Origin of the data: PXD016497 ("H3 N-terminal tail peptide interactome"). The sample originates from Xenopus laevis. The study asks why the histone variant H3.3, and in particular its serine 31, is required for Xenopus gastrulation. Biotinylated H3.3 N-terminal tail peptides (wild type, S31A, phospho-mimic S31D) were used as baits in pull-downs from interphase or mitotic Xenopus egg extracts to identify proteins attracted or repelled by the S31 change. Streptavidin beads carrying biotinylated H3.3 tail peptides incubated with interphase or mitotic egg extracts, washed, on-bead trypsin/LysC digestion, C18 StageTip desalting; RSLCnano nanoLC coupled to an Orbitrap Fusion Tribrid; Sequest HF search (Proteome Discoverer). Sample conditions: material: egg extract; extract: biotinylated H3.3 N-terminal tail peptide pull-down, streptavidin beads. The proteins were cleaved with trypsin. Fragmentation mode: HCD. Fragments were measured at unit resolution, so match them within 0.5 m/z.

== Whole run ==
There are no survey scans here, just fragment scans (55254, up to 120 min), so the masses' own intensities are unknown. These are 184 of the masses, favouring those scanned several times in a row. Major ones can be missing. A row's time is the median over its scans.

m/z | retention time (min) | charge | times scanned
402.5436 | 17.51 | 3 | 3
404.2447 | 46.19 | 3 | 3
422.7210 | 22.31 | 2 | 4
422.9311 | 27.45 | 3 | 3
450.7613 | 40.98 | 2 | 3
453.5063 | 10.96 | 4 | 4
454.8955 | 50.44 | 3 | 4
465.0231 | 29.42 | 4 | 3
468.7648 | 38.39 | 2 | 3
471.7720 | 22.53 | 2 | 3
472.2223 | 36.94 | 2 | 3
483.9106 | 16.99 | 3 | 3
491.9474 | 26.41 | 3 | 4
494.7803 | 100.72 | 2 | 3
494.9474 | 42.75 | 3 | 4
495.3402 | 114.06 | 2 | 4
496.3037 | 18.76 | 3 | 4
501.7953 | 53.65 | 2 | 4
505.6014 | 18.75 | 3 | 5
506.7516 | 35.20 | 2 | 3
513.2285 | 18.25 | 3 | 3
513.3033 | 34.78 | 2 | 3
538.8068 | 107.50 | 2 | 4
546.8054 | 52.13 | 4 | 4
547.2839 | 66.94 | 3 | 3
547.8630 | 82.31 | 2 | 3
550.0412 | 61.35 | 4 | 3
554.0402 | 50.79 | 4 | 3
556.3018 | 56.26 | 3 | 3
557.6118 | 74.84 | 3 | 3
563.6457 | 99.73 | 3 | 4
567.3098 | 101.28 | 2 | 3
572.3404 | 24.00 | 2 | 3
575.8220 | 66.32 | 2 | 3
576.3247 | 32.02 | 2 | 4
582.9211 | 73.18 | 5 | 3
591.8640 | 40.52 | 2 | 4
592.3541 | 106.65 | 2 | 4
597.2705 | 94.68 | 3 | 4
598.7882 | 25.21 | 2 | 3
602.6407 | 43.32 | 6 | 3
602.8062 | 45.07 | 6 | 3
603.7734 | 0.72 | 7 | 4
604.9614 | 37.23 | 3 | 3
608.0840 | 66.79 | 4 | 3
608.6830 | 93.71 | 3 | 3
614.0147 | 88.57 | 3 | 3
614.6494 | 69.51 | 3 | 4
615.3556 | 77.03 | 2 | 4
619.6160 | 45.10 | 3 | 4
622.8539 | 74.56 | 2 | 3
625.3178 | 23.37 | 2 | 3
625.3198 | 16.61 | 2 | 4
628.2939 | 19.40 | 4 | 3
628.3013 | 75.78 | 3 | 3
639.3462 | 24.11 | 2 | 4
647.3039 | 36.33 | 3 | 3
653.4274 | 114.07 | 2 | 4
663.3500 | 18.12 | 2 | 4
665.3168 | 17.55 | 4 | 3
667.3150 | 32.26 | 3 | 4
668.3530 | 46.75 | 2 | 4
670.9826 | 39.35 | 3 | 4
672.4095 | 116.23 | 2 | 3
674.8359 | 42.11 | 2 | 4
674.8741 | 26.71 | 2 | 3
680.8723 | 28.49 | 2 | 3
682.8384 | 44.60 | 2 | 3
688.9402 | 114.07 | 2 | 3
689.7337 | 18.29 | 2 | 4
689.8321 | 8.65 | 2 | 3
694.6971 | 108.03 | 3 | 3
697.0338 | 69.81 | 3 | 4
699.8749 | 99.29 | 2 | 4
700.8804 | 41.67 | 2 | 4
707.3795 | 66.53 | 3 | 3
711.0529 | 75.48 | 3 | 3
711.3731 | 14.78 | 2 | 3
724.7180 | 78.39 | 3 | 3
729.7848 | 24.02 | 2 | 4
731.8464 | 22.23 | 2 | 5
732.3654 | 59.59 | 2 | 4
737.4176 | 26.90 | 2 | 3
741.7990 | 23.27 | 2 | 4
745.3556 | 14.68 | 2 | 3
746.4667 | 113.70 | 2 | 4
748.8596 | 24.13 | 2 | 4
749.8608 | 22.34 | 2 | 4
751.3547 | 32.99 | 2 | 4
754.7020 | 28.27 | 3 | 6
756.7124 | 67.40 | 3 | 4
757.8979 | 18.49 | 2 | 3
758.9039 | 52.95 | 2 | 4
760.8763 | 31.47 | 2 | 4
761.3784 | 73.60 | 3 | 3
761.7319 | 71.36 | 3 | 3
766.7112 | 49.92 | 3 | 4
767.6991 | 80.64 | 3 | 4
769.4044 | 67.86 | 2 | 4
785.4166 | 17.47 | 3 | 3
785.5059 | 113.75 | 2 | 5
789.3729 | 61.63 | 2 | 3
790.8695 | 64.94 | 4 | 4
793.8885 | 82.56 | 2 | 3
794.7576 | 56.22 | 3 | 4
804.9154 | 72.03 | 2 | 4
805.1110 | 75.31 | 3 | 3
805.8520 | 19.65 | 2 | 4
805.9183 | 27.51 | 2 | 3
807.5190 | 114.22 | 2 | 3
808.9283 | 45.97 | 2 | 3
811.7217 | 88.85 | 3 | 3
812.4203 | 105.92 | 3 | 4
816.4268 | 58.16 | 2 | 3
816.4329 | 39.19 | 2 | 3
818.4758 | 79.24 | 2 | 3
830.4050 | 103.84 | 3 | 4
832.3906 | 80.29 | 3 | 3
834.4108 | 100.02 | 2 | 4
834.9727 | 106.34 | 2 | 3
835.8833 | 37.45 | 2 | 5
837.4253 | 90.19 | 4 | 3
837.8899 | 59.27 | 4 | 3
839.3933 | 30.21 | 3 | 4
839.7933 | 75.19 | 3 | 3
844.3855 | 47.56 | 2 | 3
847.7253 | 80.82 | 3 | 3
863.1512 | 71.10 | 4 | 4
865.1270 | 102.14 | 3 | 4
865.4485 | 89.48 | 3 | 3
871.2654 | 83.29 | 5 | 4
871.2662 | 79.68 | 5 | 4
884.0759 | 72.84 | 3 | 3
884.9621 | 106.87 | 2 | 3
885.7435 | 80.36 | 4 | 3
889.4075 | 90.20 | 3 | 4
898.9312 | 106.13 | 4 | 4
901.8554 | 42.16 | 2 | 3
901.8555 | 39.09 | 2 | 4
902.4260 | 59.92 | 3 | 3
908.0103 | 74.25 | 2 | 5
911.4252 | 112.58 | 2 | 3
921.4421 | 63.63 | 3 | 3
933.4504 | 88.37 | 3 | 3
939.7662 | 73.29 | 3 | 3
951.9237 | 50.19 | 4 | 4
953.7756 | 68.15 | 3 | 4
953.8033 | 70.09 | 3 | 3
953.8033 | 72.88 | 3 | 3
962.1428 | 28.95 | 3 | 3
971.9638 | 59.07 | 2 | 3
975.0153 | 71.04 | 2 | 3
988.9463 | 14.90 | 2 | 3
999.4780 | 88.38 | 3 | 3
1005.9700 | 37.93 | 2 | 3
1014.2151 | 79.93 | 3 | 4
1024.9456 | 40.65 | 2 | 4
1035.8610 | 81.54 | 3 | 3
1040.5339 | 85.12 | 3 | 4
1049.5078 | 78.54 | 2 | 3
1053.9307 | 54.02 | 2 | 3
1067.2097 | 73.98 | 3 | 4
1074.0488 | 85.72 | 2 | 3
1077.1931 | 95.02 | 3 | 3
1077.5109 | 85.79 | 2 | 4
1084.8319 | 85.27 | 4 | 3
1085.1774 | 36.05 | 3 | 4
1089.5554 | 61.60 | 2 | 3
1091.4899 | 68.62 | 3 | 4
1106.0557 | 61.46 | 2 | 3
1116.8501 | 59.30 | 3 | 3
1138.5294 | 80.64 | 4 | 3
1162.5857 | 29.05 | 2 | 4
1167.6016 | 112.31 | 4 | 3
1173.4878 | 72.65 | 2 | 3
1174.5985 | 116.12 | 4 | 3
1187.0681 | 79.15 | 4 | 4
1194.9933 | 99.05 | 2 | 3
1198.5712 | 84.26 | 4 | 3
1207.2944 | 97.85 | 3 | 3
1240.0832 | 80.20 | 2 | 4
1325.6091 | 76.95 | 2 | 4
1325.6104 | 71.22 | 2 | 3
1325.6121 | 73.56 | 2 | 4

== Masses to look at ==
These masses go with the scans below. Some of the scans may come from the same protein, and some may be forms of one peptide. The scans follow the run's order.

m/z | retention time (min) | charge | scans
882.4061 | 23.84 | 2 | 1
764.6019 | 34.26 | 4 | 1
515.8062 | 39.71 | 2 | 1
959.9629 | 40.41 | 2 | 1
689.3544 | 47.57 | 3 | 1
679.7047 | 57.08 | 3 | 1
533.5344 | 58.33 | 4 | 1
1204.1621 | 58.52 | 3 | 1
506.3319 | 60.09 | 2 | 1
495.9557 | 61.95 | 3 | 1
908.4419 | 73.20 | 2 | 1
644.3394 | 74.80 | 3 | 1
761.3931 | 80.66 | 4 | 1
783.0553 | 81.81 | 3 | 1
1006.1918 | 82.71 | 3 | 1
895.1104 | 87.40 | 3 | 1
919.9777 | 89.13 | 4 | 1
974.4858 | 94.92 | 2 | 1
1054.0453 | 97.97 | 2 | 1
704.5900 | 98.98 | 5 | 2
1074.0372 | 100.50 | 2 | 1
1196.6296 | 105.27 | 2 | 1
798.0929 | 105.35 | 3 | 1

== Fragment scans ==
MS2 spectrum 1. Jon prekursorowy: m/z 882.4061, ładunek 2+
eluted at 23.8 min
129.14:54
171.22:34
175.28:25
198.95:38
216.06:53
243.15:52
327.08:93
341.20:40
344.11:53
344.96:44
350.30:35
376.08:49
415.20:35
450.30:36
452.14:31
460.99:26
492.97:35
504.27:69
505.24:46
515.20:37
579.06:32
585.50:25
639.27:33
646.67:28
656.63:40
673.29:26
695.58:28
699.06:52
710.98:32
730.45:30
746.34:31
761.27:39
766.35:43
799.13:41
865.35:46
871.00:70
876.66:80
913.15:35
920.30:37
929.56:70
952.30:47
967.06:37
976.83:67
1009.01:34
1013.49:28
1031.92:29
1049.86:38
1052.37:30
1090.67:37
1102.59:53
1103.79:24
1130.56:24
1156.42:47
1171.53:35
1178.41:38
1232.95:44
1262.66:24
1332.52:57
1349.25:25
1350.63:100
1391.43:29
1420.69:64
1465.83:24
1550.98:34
Best match: TNQASGDGLDSTLKQDN
Confidence: 99%
Other contenders: -
Source protein: Steroid receptor RNA activator 1 (LOC108710855, A0A8J1MKL8)
Ions assigned: b2+ 216.06, b3-NH3+ 327.08, b3+ 344.11, y3+ 376.08, b4+ 415.20, y8++ 460.99, y4+ 504.27, y14++ 710.98, y8+ 920.30, y10+ 1090.67, b12-NH3+ 1130.56, y12+ 1262.66, y14+ 1420.69

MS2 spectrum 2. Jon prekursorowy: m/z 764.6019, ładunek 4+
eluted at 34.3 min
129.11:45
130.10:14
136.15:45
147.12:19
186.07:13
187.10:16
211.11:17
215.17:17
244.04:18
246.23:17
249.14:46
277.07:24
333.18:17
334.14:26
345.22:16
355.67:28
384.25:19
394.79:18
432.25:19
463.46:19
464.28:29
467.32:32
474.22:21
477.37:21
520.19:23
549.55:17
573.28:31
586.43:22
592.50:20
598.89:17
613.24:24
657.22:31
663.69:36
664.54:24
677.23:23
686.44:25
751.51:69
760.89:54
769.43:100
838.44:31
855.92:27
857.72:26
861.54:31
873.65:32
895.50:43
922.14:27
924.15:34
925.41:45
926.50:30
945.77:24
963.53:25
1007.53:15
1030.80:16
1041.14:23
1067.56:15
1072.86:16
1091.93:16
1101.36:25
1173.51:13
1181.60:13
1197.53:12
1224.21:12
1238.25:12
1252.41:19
Best match: EGANIEDHNENGHTPLMEAASAGHVEVAR
Confidence: 99%
Other contenders: -
Source protein: Ankyrin repeat and KH domain-containing protein 1 isoform X1 (LOC108710905, A0A1L8GXE6)
Ions assigned: b2+ 187.10, y2+ 246.23, y3+ 345.22, y6++ 355.67, y7++ 384.25, y9++ 463.46, y4+ 474.22, y5+ 573.28, y12++ 598.89, b18+++ 663.69, y15++ 769.43, y8+ 838.44, b25+++ 861.54, y25+++ 895.50, y9+ 925.41, y9+ 13C 926.50, b19++ 1030.80, y11+ 1067.56, b23++ 1173.51

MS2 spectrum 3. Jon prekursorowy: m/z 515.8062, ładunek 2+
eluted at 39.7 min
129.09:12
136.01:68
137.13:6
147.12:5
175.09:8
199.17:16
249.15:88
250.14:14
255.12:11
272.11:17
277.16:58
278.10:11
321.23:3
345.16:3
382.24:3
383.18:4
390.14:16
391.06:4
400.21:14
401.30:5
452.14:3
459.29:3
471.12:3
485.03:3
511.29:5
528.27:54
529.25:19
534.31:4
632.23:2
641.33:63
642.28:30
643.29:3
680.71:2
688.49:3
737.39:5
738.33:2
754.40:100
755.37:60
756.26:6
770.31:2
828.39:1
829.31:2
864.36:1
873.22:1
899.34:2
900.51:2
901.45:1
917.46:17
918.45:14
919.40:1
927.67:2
Best match: LYIIQQPR
Confidence: 50%
Other contenders: LYLIQQPR, 50%
The I/L forms fit the peaks equally well.
Source protein: Death-associated protein-like 1.L (dapl1.L, A3KMT2) (or a close relative)
Ions assigned for the leading candidate: imm(Y) 136.01, y1+ 175.09, a2+ 249.15, y2-NH3+ 255.12, y2+ 272.11, b2+ 277.16, y5++ 321.23, y3-H2O+ 382.24, y3-NH3+ 383.18, b3+ 390.14, b3+ 13C 391.06, y3+ 400.21, y7++ 459.29, y4-NH3+ 511.29, y4+ 528.27, y4+ 13C 529.25, y5+ 641.33, y5+ 13C 642.28, y6-NH3+ 737.39, y6-NH3+ 13C 738.33, y6+ 754.40, y6+ 13C 755.37, y7+ 917.46

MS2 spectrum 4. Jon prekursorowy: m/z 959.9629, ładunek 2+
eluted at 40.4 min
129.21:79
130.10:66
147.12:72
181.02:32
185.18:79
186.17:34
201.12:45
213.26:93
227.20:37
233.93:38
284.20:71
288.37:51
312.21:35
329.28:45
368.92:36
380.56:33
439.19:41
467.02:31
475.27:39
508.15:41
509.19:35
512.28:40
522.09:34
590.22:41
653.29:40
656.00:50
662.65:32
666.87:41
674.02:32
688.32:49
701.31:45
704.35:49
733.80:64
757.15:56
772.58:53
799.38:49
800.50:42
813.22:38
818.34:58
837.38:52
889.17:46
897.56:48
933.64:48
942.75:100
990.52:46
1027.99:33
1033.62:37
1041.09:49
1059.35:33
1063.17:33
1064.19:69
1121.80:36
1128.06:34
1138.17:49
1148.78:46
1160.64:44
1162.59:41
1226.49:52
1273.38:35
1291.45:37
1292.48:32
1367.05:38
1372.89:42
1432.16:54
Best match: LVAESQECQNLNDQLSK
Confidence: 99%
Other contenders: -
Source protein: Nucleoprotein TPR (XELAEV_18025631mg, A0A974D021)
Ions assigned: y1+ 147.12, a2+ 185.18, b2+ 213.26, b3+ 284.20, y4+ 475.27, y5+ 590.22, y6+ 704.35, y14++ 818.34, y10+ 1162.59, y11+ 1291.45, y11+ 13C 1292.48

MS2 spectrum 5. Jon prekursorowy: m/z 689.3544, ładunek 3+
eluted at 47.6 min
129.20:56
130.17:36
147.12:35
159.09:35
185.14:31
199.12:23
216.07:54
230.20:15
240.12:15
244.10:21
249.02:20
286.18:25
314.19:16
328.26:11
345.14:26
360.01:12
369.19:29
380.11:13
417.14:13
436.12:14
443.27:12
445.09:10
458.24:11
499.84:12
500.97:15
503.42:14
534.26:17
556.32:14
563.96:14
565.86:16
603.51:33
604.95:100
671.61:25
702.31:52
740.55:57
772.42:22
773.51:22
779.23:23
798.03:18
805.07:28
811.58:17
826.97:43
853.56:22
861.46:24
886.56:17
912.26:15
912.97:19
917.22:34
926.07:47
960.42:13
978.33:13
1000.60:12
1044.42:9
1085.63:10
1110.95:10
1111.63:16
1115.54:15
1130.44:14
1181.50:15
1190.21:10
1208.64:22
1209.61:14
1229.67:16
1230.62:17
Best match: SQELEHLNDDIIRLNEK
Confidence: 99%
Other contenders: -
Source protein: Nucleoprotein TPR (XELAEV_18025631mg, A0A974D021)
Ions assigned: y1-H2O+ 129.20, y1+ 147.12, b2-NH3+ 199.12, b2+ 216.07, b3+ 345.14, y7++ 443.27, b4+ 458.24, y8++ 500.97, y4+ 503.42, y12++ 740.55, y6+ 772.42, y13++ 805.07, y14++ 861.46, y15++ 926.07, b16++ 960.42, y8+ 1000.60, y9+ 1115.54, b10+ 1181.50, y10+ 1229.67

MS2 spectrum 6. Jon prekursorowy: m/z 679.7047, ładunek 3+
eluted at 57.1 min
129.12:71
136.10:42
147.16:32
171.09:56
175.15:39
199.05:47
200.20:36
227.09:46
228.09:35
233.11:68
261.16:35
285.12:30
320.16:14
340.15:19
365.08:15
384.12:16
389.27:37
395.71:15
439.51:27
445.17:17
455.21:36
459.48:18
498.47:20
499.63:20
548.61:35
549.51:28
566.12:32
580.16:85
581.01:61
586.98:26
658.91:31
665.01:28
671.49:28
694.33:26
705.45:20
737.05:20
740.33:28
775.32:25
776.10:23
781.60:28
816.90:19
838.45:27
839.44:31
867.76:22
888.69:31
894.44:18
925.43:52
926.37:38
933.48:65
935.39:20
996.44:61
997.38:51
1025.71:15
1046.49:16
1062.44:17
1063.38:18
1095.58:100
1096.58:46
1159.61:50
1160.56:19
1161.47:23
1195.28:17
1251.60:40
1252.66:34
Best match: FLQVANLGVVASGQNNIHR
Confidence: 99%
Other contenders: -
Source protein: AP-3 complex subunit beta (ap3b1.L, Q52KY5)
Ions assigned: y1+ 175.15, a2+ 233.11, b2+ 261.16, b3+ 389.27, y10++ 548.61, y14++ 740.33, y15++ 775.32, y7+ 838.45, y8+ 925.43, y8+ 13C 926.37, y9+ 996.44, y10+ 1095.58, y10+ 13C 1096.58, y12+ 1251.60, y12+ 13C 1252.66

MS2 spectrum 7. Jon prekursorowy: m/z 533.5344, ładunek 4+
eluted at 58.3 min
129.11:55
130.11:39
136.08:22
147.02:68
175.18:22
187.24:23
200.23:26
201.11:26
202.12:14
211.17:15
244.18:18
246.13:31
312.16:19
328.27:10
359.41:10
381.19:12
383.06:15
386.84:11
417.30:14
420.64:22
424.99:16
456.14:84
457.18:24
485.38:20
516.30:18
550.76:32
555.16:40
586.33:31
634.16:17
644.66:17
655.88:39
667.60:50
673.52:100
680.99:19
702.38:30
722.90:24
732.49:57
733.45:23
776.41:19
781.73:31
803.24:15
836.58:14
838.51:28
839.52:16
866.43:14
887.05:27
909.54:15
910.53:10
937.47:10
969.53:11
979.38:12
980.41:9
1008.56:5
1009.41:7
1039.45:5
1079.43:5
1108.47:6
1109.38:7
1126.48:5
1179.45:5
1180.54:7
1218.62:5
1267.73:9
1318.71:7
Best match: ISNEHSPVDLEAHFVPLVK
Confidence: 99%
Other contenders: -
Source protein: Uncharacterized protein (XELAEV_18035488mg, A0A974CG04)
Ions assigned: y1-H2O+ 129.11, y1+ 147.02, b2+ 201.11, y2+ 246.13, b7++ 383.06, y4+ 456.14, y4+ 13C 457.18, y5+ 555.16, y11++ 634.16, y17+++ 644.66, y18+++ 673.52, y6+ 702.38, y13++ 732.49, y14++ 776.41, b15++ 838.51, b16++ 887.05, y8+ 910.53, b9+ 979.38, b9+ 13C 980.41, y18++ 1009.41, y9+ 1039.45, y11+ 1267.73

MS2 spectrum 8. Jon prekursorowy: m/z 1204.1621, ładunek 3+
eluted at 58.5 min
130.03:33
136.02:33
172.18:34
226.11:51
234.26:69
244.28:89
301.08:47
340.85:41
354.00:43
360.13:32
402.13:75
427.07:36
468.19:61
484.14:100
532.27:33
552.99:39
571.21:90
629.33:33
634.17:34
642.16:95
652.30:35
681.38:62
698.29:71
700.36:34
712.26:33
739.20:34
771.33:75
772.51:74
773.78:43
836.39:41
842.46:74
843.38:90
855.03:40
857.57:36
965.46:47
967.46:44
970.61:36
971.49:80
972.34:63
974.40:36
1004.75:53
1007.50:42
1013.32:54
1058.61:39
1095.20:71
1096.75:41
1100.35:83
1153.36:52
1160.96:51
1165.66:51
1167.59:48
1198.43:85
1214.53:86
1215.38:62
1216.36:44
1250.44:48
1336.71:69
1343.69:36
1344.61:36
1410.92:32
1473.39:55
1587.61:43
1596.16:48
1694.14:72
Best match: NGETPQAGPIGM[Oxidation]EGEEYDEDEENEEAEASSYSK as its M+3 isotope
Confidence: 85%
Other contenders: -
Source protein: Vacuolar protein sorting-associated protein VTA1 homolog (vta1.L, Q66IX6)
Ions assigned: imm(Y) 136.02, b2+ 172.18, y2+ 234.26, b3+ 301.08, b4+ 402.13, y4+ 484.14, y5+ 571.21, y6+ 642.16, b7+ 698.29, y7+ 771.33, y8+ 842.46, b10+ 965.46, y9+ 971.49, y9+ 13C 972.34, y10+ 1100.35, y11+ 1214.53, y11+ 13C 1215.38, y12+ 1343.69, y12+ 13C 1344.61, y14+ 1587.61

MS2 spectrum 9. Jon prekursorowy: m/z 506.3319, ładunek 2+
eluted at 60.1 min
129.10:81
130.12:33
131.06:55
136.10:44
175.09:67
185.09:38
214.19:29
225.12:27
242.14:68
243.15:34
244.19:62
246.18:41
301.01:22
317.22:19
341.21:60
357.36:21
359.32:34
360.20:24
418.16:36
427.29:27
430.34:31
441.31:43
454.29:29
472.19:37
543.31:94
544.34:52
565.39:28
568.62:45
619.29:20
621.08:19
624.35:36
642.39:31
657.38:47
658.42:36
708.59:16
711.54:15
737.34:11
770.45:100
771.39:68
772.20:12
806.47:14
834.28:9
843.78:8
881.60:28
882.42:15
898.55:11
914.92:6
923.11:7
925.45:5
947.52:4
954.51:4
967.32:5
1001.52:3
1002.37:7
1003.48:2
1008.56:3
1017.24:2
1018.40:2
Best match: LQIINLAVK
Confidence: 99%
Other contenders: -
Source protein: AP-3 complex subunit beta (ap3b1.L, Q52KY5)
Ions assigned: y1-H2O+ 129.10, a2+ 214.19, b2-NH3+ 225.12, b2+ 242.14, y2+ 246.18, y3+ 317.22, y4+ 430.34, y5+ 544.34, b5-NH3+ 565.39, y6+ 657.38, y7+ 770.45, y8-NH3+ 881.60, y8-NH3+ 13C 882.42, y8+ 898.55

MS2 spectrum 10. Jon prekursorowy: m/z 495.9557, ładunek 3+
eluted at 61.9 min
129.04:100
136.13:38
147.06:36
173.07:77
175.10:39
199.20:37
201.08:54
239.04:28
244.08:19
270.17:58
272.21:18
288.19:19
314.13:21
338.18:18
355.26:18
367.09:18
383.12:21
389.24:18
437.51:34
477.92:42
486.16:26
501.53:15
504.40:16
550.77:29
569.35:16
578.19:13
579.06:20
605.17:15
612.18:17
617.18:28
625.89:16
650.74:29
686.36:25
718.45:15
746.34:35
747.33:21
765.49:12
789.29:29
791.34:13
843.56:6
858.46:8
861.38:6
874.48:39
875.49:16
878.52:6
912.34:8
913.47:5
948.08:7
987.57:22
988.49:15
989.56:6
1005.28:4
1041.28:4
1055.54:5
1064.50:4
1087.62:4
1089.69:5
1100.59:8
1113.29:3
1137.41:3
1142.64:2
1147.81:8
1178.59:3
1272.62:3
Best match: NASILLKELDLEK
Confidence: 99%
Other contenders: -
Source protein: Ankyrin repeat and KH domain-containing protein 1 isoform X1 (LOC108710905, A0A1L8GXE6)
Ions assigned: y1-H2O+ 129.04, y1+ 147.06, y3+ 389.24, y7++ 437.51, y9++ 550.77, y5+ 617.18, y11++ 650.74, y12++ 686.36, y6+ 746.34, y6+ 13C 747.33, y7+ 874.48, y7+ 13C 875.49, y8+ 987.57, y8+ 13C 988.49, y9+ 1100.59

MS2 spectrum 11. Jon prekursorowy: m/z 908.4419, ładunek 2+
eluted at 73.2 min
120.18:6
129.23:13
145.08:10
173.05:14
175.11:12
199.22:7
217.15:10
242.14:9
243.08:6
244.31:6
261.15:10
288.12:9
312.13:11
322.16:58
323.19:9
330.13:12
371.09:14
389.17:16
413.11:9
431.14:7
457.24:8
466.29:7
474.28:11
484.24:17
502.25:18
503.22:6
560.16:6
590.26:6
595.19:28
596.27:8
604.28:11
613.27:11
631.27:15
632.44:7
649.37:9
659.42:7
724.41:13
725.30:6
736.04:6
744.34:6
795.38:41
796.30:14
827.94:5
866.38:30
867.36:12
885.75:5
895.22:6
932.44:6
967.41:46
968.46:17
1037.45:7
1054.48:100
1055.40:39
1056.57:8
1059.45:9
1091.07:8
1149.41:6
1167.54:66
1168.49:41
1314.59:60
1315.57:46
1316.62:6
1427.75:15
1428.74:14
Best match: TASELFLSTAAEGTDFR
Confidence: 99%
Other contenders: -
Source protein: Ankyrin repeat and KH domain-containing protein 1 isoform X1 (LOC108710905, A0A1L8GXE6)
Ions assigned: imm(F) 120.18, a2+ 145.08, b2+ 173.05, y1+ 175.11, b3-H2O+ 242.14, y2+ 322.16, b4-H2O+ 371.09, b4+ 389.17, a5+ 474.28, b5-H2O+ 484.24, b5+ 502.25, b5+ 13C 503.22, y5+ 595.19, y5+ 13C 596.27, b6-H2O+ 631.27, b6-H2O+ 13C 632.44, b6+ 649.37, y6+ 724.41, y6+ 13C 725.30, b7-H2O+ 744.34, y7+ 795.38, y7+ 13C 796.30, y8+ 866.38, y8+ 13C 867.36, b9-H2O+ 932.44, y9+ 967.41, y9+ 13C 968.46, y10-NH3+ 1037.45, y10+ 1054.48, y10+ 13C 1055.40, y11-H2O+ 1149.41, y11+ 1167.54, y11+ 13C 1168.49, y12+ 1314.59, y12+ 13C 1315.57, y13+ 1427.75, y13+ 13C 1428.74

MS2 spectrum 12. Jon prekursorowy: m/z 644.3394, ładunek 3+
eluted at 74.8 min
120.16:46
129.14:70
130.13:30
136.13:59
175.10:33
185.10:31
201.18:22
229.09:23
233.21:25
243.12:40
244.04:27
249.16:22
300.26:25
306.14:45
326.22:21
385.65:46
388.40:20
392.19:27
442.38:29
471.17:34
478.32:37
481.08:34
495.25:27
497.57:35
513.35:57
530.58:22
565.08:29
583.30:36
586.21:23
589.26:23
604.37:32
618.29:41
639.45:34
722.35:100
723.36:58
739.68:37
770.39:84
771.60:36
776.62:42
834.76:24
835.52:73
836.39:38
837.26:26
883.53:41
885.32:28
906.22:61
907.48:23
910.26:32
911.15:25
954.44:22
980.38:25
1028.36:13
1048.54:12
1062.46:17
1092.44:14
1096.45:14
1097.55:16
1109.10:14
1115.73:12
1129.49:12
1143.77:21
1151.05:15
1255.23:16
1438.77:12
Best match: NKEVIDALAAAITQTGGCR
Confidence: 99%
Other contenders: -
Source protein: Formimidoyltransferase-cyclodeaminase (XELAEV_18044802mg, A0A974BZQ9)
Ions assigned: y1+ 175.10, b2+ 243.12, b7++ 385.65, y4+ 392.19, b8++ 442.38, b4+ 471.17, b10++ 513.35, y7+ 722.35, y7+ 13C 723.36, b7+ or b15++ 770.39, y8+ 835.52, y8+ 13C 836.39, b8+ 883.53, b9+ 954.44, y11+ 1048.54, b11+ 1096.45, b14+ 1438.77

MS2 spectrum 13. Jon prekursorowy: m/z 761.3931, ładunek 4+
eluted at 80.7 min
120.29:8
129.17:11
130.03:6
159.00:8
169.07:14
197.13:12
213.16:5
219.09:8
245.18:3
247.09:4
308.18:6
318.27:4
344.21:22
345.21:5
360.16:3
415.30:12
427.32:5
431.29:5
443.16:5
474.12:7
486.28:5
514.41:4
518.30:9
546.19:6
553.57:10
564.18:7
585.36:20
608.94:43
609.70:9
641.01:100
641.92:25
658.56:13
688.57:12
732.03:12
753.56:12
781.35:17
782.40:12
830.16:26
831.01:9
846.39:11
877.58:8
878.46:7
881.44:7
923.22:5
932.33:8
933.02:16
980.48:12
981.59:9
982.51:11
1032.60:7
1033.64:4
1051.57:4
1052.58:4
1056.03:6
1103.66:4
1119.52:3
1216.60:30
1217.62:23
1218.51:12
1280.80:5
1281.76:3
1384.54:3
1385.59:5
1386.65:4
Best match: LKNPEWAPDFGEPVFVPSWGATVSGARK
Confidence: 90%
Other contenders: -
Source protein: Formimidoyltransferase-cyclodeaminase (XELAEV_18044802mg, A0A974BZQ9)
Ions assigned: imm(F) 120.29, y1-H2O+ 129.17, imm(W) 159.00, y4+ 431.29, y5+ 518.30, y12++ 608.94, y13++ 658.56, y14++ 732.03, y15++ 781.35, y16++ 830.16, y9+ 846.39, y18++ 923.22, y10+ 1032.60, y10+ 13C 1033.64, b9+ 1051.57, y11+ 1119.52, y12+ 1216.60, y12+ 13C 1217.62, b12+ 1384.54

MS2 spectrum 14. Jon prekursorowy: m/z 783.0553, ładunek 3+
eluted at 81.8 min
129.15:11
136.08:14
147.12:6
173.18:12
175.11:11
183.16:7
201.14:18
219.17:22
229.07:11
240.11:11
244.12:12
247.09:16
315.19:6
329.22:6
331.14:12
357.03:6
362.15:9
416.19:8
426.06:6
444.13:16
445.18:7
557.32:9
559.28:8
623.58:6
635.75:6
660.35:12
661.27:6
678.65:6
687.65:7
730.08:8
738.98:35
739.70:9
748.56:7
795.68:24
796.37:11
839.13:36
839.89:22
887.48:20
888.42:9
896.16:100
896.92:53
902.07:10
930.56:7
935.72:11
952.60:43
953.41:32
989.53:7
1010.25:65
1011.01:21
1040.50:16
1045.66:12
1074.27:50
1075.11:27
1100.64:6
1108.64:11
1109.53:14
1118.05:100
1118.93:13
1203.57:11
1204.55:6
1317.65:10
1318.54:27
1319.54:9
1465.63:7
Best match: ISGADINSICQEAGMLAVRENR
Confidence: 99%
Other contenders: -
Source protein: 26S proteasome regulatory subunit 6B (psmc4.L, Q6PAD3)
Ions assigned: a2+ 173.18, y1+ 175.11, b2-H2O+ 183.16, b2+ 201.14, b3-H2O+ 240.11, b4+ 329.22, y11+++ or a5+ 416.19, b5+ 444.13, b6+ 557.32, y11++ 623.58, y12++ 687.65, y13-H2O++ 730.08, y13++ 738.98, y14++ 795.68, y15++ 839.13, y16++ 896.16, y17++ 952.60, y18++ 1010.25, y9+ or y19++ 1045.66, y20++ 1074.27, y21-H2O++ 1108.64

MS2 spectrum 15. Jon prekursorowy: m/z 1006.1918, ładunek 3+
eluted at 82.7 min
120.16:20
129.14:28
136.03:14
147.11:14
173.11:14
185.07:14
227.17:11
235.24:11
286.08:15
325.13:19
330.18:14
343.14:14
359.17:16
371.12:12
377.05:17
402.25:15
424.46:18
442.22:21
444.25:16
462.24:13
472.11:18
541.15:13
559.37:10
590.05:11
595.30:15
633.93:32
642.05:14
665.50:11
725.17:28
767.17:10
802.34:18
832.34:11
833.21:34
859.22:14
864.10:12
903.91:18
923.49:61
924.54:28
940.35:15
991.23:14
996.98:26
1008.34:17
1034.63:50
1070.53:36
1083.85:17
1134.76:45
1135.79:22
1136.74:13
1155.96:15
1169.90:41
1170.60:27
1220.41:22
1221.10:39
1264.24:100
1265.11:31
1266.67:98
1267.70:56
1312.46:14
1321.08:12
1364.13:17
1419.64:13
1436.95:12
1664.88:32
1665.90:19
Best match: AAFSLSTATVSTSQPMGLPVFPTPNRPNK
Confidence: 99%
Other contenders: -
Source protein: a variant or close relative of Ankyrin repeat and KH domain-containing protein 1 isoform X1 (LOC108710905, A0A1L8GXE6)
Ions assigned: imm(F) 120.16, y1-H2O+ 129.14, y1+ 147.11, b4-H2O+ 359.17, b4+ 377.05, a5+ or y8++ 462.24, b6-H2O+ 559.37, y11++ 633.93, y15++ 833.21, y8+ 923.49, y17++ 940.35, y18++ 991.23, y19++ 1034.63, y9+ 1070.53, y21++ 1134.76, y22++ 1169.90, y23++ 1221.10, y24++ 1264.24, y11+ 1266.67, y11+ 13C 1267.70, y25++ or b26-H2O++ 1321.08, y26++ 1364.13, y15+ 1664.88, y15+ 13C 1665.90

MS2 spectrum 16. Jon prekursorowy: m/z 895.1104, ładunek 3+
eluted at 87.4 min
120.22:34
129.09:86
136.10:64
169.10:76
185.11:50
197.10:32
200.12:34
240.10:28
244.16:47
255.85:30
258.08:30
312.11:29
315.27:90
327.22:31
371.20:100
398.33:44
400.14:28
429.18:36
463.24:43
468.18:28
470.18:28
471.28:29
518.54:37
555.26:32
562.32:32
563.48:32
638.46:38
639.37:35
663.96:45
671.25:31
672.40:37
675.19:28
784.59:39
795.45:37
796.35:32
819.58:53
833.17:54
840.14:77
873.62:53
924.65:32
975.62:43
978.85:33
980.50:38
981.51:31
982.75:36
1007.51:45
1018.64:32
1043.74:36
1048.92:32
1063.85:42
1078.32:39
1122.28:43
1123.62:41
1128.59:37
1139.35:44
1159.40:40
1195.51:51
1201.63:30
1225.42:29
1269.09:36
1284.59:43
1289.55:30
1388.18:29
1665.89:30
Best match: AGADIELGCSTPLMEAAQEGHLELVK as its M+1 isotope
Confidence: 85%
Other contenders: AGADIELGCSTPLMEAAQ[Deamidated]EGHLELVK, 5%
The 1 Da shift has two readings: isotope or deamidation.
Source protein: Ankyrin repeat and KH domain-containing protein 1 isoform X1 (LOC108710905, A0A1L8GXE6)
Ions assigned for the leading candidate: b2+ 129.09, b3+ 200.12, b4+ 315.27, a5+ 400.14, y4-H2O+ 470.18, y4-NH3+ 471.28, y14++ 784.59, y7+ 795.45, y15++ 833.17, y8+ 924.65, y18++ 978.85, b11+ 1018.64, y20++ 1063.85, y10+ 1123.62

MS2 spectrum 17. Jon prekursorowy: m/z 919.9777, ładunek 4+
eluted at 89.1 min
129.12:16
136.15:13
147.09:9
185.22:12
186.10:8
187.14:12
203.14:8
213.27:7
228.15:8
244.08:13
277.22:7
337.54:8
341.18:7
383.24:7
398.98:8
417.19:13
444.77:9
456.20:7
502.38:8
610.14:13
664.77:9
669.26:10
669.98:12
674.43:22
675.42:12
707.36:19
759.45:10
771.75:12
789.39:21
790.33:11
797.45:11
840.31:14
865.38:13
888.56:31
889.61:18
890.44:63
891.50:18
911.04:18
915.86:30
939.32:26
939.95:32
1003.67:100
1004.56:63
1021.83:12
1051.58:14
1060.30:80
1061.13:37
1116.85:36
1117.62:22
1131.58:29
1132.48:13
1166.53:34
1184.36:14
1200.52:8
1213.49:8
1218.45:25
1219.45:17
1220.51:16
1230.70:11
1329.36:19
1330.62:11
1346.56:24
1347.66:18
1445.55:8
Best match: KGNTPLWLAANGGHFDVVQLLVQSGADVDAADNRK
Confidence: 99%
Other contenders: -
Source protein: Ankyrin repeat and KH domain-containing protein 1 isoform X1 (LOC108710905, A0A1L8GXE6)
Ions assigned: y1-H2O+ 129.12, y1+ 147.09, y6++ 337.54, b4-H2O+ 383.24, y3+ 417.19, y8++ 444.77, b8++ 456.20, y9++ 502.38, y12++ 610.14, y6+ 674.43, y6+ 13C 675.42, b20+++ 707.36, y7+ 789.39, y7+ 13C 790.33, b7+ 797.45, b16++ 840.31, y8+ 888.56, y8+ 13C 889.61, b17++ 890.44, precursor-H2O++++ 915.86, b18++ 939.95, b19++ or y9+ 1003.67, b20++ 1060.30, b21++ 1116.85, y11+ 1131.58, y11+ 13C 1132.48, b11+ or b22++ 1166.53, y12-H2O+ 1200.52, y12+ 1218.45, y12+ 13C 1219.45, y13+ 1346.56, y13+ 13C 1347.66, y14+ 1445.55

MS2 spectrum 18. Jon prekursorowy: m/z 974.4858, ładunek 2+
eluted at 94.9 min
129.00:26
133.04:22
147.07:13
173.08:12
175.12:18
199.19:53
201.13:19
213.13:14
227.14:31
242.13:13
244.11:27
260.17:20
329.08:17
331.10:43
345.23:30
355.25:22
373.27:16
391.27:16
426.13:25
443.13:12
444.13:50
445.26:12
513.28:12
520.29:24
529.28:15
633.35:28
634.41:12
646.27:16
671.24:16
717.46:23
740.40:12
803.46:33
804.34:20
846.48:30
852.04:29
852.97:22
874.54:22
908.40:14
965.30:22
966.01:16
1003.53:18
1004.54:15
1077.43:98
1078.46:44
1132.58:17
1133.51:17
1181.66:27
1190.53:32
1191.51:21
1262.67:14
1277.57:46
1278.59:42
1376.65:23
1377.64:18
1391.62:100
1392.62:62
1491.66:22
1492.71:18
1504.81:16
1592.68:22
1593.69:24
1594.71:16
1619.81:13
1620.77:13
Relative to scan 14, this peptide measures about 399.19 Da lighter. Recurring here: that scan's b2+, b4+, b5+ and y1+. Moved by the same mass, divided by the ion's charge: that scan's y20++ to 874.54 (y17++ here).
Best match: ISGADINSICQEAGMLAVR
Confidence: 99%
Other contenders: -
Source protein: 26S proteasome regulatory subunit 6B (psmc4.L, Q6PAD3)
Ions assigned: a2+ 173.08, y1+ 175.12, b2+ 201.13, b4+ 329.08, y3+ 345.23, b5-H2O+ 426.13, b5+ 444.13, b5+ 13C 445.26, a6+ 529.28, y6+ 646.27, b7+ 671.24, y7+ 717.46, b8-H2O+ 740.40, y8+ 846.48, y17++ 874.54, precursor-H2O++ 965.30, y10+ 1077.43, y10+ 13C 1078.46, y11+ 1190.53, y11+ 13C 1191.51, y12+ 1277.57, y12+ 13C 1278.59, y13+ 1391.62, y13+ 13C 1392.62, y14+ 1504.81, y15+ 1619.81, y15+ 13C 1620.77

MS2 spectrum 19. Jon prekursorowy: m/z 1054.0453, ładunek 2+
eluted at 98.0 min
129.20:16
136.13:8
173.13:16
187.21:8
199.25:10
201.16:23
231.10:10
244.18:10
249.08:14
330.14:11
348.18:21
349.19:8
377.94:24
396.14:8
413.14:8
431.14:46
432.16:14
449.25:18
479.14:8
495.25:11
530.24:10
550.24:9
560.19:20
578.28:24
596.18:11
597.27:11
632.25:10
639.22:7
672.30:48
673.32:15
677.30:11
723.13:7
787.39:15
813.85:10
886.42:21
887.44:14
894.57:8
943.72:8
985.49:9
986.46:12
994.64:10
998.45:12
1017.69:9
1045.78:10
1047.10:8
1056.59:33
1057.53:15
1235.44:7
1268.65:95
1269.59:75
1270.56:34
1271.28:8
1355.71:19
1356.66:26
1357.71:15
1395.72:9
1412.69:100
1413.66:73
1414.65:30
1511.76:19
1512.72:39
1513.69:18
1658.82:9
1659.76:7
Best match: TVFTFVGSPDAVVDGALNAAR
Confidence: 99%
Other contenders: -
Source protein: Formimidoyltransferase-cyclodeaminase (XELAEV_18044802mg, A0A974BZQ9)
Ions assigned: a2+ 173.13, b2+ 201.16, b3-H2O+ 330.14, b3+ 348.18, y4-H2O+ 413.14, y4+ 431.14, y4+ 13C 432.16, b4+ 449.25, b5-H2O+ 578.28, b5+ 596.18, y7+ 672.30, y7+ 13C 673.32, b6-H2O+ 677.30, y8+ 787.39, y9+ 886.42, y9+ 13C 887.44, y10+ 985.49, y20-H2O++ 994.64, y11+ 1056.59, y11+ 13C 1057.53, y13+ 1268.65, y13+ 13C 1269.59, y14+ 1355.71, y15-NH3+ 1395.72, y15+ 1412.69, y15+ 13C 1413.66, y16+ 1511.76, y17+ 1658.82, y17+ 13C 1659.76

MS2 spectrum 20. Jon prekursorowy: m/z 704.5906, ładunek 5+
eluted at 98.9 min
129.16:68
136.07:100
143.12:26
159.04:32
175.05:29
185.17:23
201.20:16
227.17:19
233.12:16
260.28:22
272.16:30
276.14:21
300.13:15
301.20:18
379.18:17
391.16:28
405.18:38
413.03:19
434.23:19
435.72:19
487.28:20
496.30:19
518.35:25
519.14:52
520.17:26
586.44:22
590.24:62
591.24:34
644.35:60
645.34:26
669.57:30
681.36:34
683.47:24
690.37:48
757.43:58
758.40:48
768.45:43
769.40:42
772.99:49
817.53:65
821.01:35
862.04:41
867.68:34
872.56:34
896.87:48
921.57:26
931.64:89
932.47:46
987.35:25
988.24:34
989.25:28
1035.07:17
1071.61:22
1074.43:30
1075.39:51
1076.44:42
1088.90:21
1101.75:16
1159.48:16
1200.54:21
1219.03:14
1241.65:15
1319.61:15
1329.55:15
Best match: KGFTPLILAATAGHVGVVEILLDKGADIEAQSER
Confidence: 90%
Other contenders: -
Source protein: Ankyrin repeat and KH domain-containing protein 1 isoform X1 (LOC108710905, A0A1L8GXE6)
Ions assigned: y1+ 175.05, y4++ 260.28, b7++ 379.18, y3+ 391.16, b4+ 434.23, b8++ 435.72, y4+ 519.14, y5+ 590.24, b6+ 644.35, b6+ 13C 645.34, y19+++ 681.36, b14++ 690.37, b7+ 757.43, y14++ or b23+++ 772.99, b17++ 817.53, y27+++ 921.57, b19++ 931.64, b20++ 988.24, y10+ 1075.39, y10+ 13C 1076.44, b13+ 1241.65

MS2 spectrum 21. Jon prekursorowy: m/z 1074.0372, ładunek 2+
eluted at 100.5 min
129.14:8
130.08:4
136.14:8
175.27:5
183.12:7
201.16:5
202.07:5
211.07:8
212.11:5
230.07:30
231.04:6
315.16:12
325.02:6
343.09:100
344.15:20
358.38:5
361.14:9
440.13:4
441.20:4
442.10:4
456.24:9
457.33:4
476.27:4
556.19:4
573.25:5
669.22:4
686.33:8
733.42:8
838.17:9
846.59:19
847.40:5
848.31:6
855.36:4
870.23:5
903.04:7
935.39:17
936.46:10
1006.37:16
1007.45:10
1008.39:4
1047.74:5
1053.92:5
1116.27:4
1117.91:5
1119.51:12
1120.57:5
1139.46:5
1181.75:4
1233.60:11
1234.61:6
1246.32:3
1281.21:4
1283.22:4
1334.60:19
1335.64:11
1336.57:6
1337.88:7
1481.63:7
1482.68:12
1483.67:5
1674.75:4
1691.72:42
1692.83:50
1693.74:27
Best match: NDLIPLFTNLASDEQDSVR
Confidence: 99%
Other contenders: -
Source protein: Uncharacterized protein (XELAEV_18035488mg, A0A974CG04)
Ions assigned: y1+ 175.27, a2+ 202.07, b2+ 230.07, a3+ 315.16, b3-H2O+ 325.02, b3+ 343.09, y3+ 361.14, b4+ 456.24, y4+ 476.27, y6+ 733.42, y15++ 846.59, y7+ 848.31, y16++ 903.04, y8+ 935.39, y8+ 13C 936.46, y9+ 1006.37, y9+ 13C 1007.45, y10+ 1119.51, y10+ 13C 1120.57, y11+ 1233.60, y11+ 13C 1234.61, y12+ 1334.60, y12+ 13C 1335.64, y13+ 1481.63, y15-NH3+ 1674.75, y15+ 1691.72, y15+ 13C 1692.83

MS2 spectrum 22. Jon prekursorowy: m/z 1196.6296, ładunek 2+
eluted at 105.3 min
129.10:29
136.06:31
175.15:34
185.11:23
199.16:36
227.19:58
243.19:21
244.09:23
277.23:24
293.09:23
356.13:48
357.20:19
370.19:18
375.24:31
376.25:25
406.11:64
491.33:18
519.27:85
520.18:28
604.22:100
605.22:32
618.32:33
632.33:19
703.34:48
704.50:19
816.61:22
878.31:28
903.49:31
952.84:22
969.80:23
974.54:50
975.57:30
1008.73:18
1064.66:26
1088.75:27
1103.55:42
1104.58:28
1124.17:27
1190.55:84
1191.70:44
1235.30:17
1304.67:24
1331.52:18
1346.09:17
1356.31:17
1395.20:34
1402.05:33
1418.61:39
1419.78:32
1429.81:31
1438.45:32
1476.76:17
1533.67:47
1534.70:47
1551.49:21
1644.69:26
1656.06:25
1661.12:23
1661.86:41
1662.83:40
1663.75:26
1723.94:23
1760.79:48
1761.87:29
Best match: IIEYLVQDDLSEASLVTQSLR
Confidence: 99%
Other contenders: -
Source protein: Formimidoyltransferase-cyclodeaminase (XELAEV_18044802mg, A0A974BZQ9)
Ions assigned: imm(Y) 136.06, y1+ 175.15, a2+ 199.16, b2+ 227.19, b3+ 356.13, y3+ 375.24, a4+ 491.33, b4+ 519.27, b4+ 13C 520.18, y5+ 604.22, y5+ 13C 605.22, b5+ 632.33, y6+ 703.34, y6+ 13C 704.50, y7+ 816.61, y8+ 903.49, y9+ or b8+ 974.54, y10+ 1103.55, y10+ 13C 1104.58, y11+ 1190.55, y11+ 13C 1191.70, y13+ or b12+ 1418.61, y14+ 1533.67, y14+ 13C 1534.70, y15-NH3+ 1644.69, y15+ 1661.86, y15+ 13C 1662.83, y16+ 1760.79, y16+ 13C 1761.87

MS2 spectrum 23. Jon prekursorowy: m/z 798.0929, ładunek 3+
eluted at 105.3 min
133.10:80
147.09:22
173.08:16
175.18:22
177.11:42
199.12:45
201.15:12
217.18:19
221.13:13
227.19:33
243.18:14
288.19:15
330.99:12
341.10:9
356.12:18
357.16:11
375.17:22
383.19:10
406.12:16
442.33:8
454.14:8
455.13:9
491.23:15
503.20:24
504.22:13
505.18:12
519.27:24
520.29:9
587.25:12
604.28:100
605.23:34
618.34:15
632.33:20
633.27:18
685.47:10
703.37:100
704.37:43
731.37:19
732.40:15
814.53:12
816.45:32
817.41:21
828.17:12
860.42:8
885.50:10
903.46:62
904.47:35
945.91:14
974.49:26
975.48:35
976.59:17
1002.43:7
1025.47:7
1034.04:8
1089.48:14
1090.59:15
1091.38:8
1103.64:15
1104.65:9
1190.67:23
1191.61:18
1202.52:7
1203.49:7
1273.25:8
Same neutral mass as scan 22, in a different charge state and at about the same time. Recurring here: scan 22's y1+, y3+, y5+, y6+, y7+, y8+, y10+ and y11+.
Best match: IIEYLVQDDLSEASLVTQSLR
Confidence: 99%
Other contenders: -
Source protein: Formimidoyltransferase-cyclodeaminase (XELAEV_18044802mg, A0A974BZQ9)
Ions assigned: y1+ 175.18, a2+ 199.12, b2+ 227.19, y2+ 288.19, b3+ 356.12, y3+ 375.17, a4+ 491.23, y4+ 503.20, b4+ 519.27, b4+ 13C 520.29, y5+ 604.28, y5+ 13C 605.23, b5+ 632.33, y6+ 703.37, y6+ 13C 704.37, b6+ 731.37, y7+ 816.45, y7+ 13C 817.41, y8-H2O+ 885.50, y8+ 903.46, y8+ 13C 904.47, b17++ 945.91, y9+ or b8+ 974.49, b9+ 1089.48, y10+ 1103.64, y10+ 13C 1104.65, y11+ 1190.67, y11+ 13C 1191.61, b10+ 1202.52, b10+ 13C 1203.49

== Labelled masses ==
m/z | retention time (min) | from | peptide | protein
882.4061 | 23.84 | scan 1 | TNQASGDGLDSTLKQDN | Steroid receptor RNA activator 1 (A0A8J1MKL8)
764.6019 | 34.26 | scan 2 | EGANIEDHNENGHTPLMEAASAGHVEVAR | Ankyrin repeat and KH domain-containing protein 1 isoform X1 (A0A1L8GXE6)
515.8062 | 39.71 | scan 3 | LYIIQQPR (I or L uncertain) | dapl1.L (or a close relative)
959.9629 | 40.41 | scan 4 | LVAESQECQNLNDQLSK | Nucleoprotein TPR (A0A974D021)
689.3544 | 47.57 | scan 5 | SQELEHLNDDIIRLNEK | Nucleoprotein TPR (A0A974D021)
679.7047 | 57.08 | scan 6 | FLQVANLGVVASGQNNIHR | ap3b1.L
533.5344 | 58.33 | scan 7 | ISNEHSPVDLEAHFVPLVK | Uncharacterized protein (A0A974CG04)
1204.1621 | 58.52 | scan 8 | NGETPQAGPIGM[Oxidation]EGEEYDEDEENEEAEASSYSK as its M+3 isotope | vta1.L
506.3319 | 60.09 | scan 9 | LQIINLAVK | ap3b1.L
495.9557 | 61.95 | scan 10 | NASILLKELDLEK | Ankyrin repeat and KH domain-containing protein 1 isoform X1 (A0A1L8GXE6)
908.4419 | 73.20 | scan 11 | TASELFLSTAAEGTDFR | Ankyrin repeat and KH domain-containing protein 1 isoform X1 (A0A1L8GXE6)
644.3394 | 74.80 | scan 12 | NKEVIDALAAAITQTGGCR | Formimidoyltransferase-cyclodeaminase (A0A974BZQ9)
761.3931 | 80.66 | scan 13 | LKNPEWAPDFGEPVFVPSWGATVSGARK | Formimidoyltransferase-cyclodeaminase (A0A974BZQ9)
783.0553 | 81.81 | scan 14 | ISGADINSICQEAGMLAVRENR | psmc4.L
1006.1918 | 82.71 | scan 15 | AAFSLSTATVSTSQPMGLPVFPTPNRPNK | a variant or close relative of Ankyrin repeat and KH domain-containing protein 1 isoform X1 (A0A1L8GXE6)
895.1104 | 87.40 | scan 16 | AGADIELGCSTPLMEAAQEGHLELVK as its M+1 isotope | Ankyrin repeat and KH domain-containing protein 1 isoform X1 (A0A1L8GXE6)
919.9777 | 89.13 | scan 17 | KGNTPLWLAANGGHFDVVQLLVQSGADVDAADNRK | Ankyrin repeat and KH domain-containing protein 1 isoform X1 (A0A1L8GXE6)
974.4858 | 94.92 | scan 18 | ISGADINSICQEAGMLAVR | psmc4.L
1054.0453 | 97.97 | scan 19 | TVFTFVGSPDAVVDGALNAAR | Formimidoyltransferase-cyclodeaminase (A0A974BZQ9)
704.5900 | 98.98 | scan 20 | KGFTPLILAATAGHVGVVEILLDKGADIEAQSER | Ankyrin repeat and KH domain-containing protein 1 isoform X1 (A0A1L8GXE6)
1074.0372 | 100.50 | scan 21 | NDLIPLFTNLASDEQDSVR | Uncharacterized protein (A0A974CG04)
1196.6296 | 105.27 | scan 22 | IIEYLVQDDLSEASLVTQSLR | Formimidoyltransferase-cyclodeaminase (A0A974BZQ9)
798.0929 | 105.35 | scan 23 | IIEYLVQDDLSEASLVTQSLR | Formimidoyltransferase-cyclodeaminase (A0A974BZQ9)

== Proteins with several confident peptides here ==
- Scans 2, 10, 11, 15, 16, 17 and 20: 7 peptides of Ankyrin repeat and KH domain-containing protein 1 isoform X1 (LOC108710905, A0A1L8GXE6) or of its close relatives.
- Scans 4 and 5: 2 peptides of Nucleoprotein TPR (XELAEV_18025631mg, A0A974D021). These scans cover residues 68-84 and 135-151 of its 2321 residues.
- Scans 6 and 9: 2 peptides of AP-3 complex subunit beta (ap3b1.L, Q52KY5). These scans cover residues 547-555 and 1031-1049 of its 1099 residues.
- Scans 7 and 21: 2 peptides of Uncharacterized protein (XELAEV_18035488mg, A0A974CG04). These scans cover residues 187-205 and 275-293 of its 661 residues.
- Scans 12, 13, 19, 22 and 23: 4 peptides of Formimidoyltransferase-cyclodeaminase (XELAEV_18044802mg, A0A974BZQ9). These scans cover residues 16-34, 47-67, 153-180 and 321-341 of its 551 residues.
- Scans 14 and 18: 2 peptides of 26S proteasome regulatory subunit 6B (psmc4.L, Q6PAD3). These scans cover residues 372-393 of its 420 residues.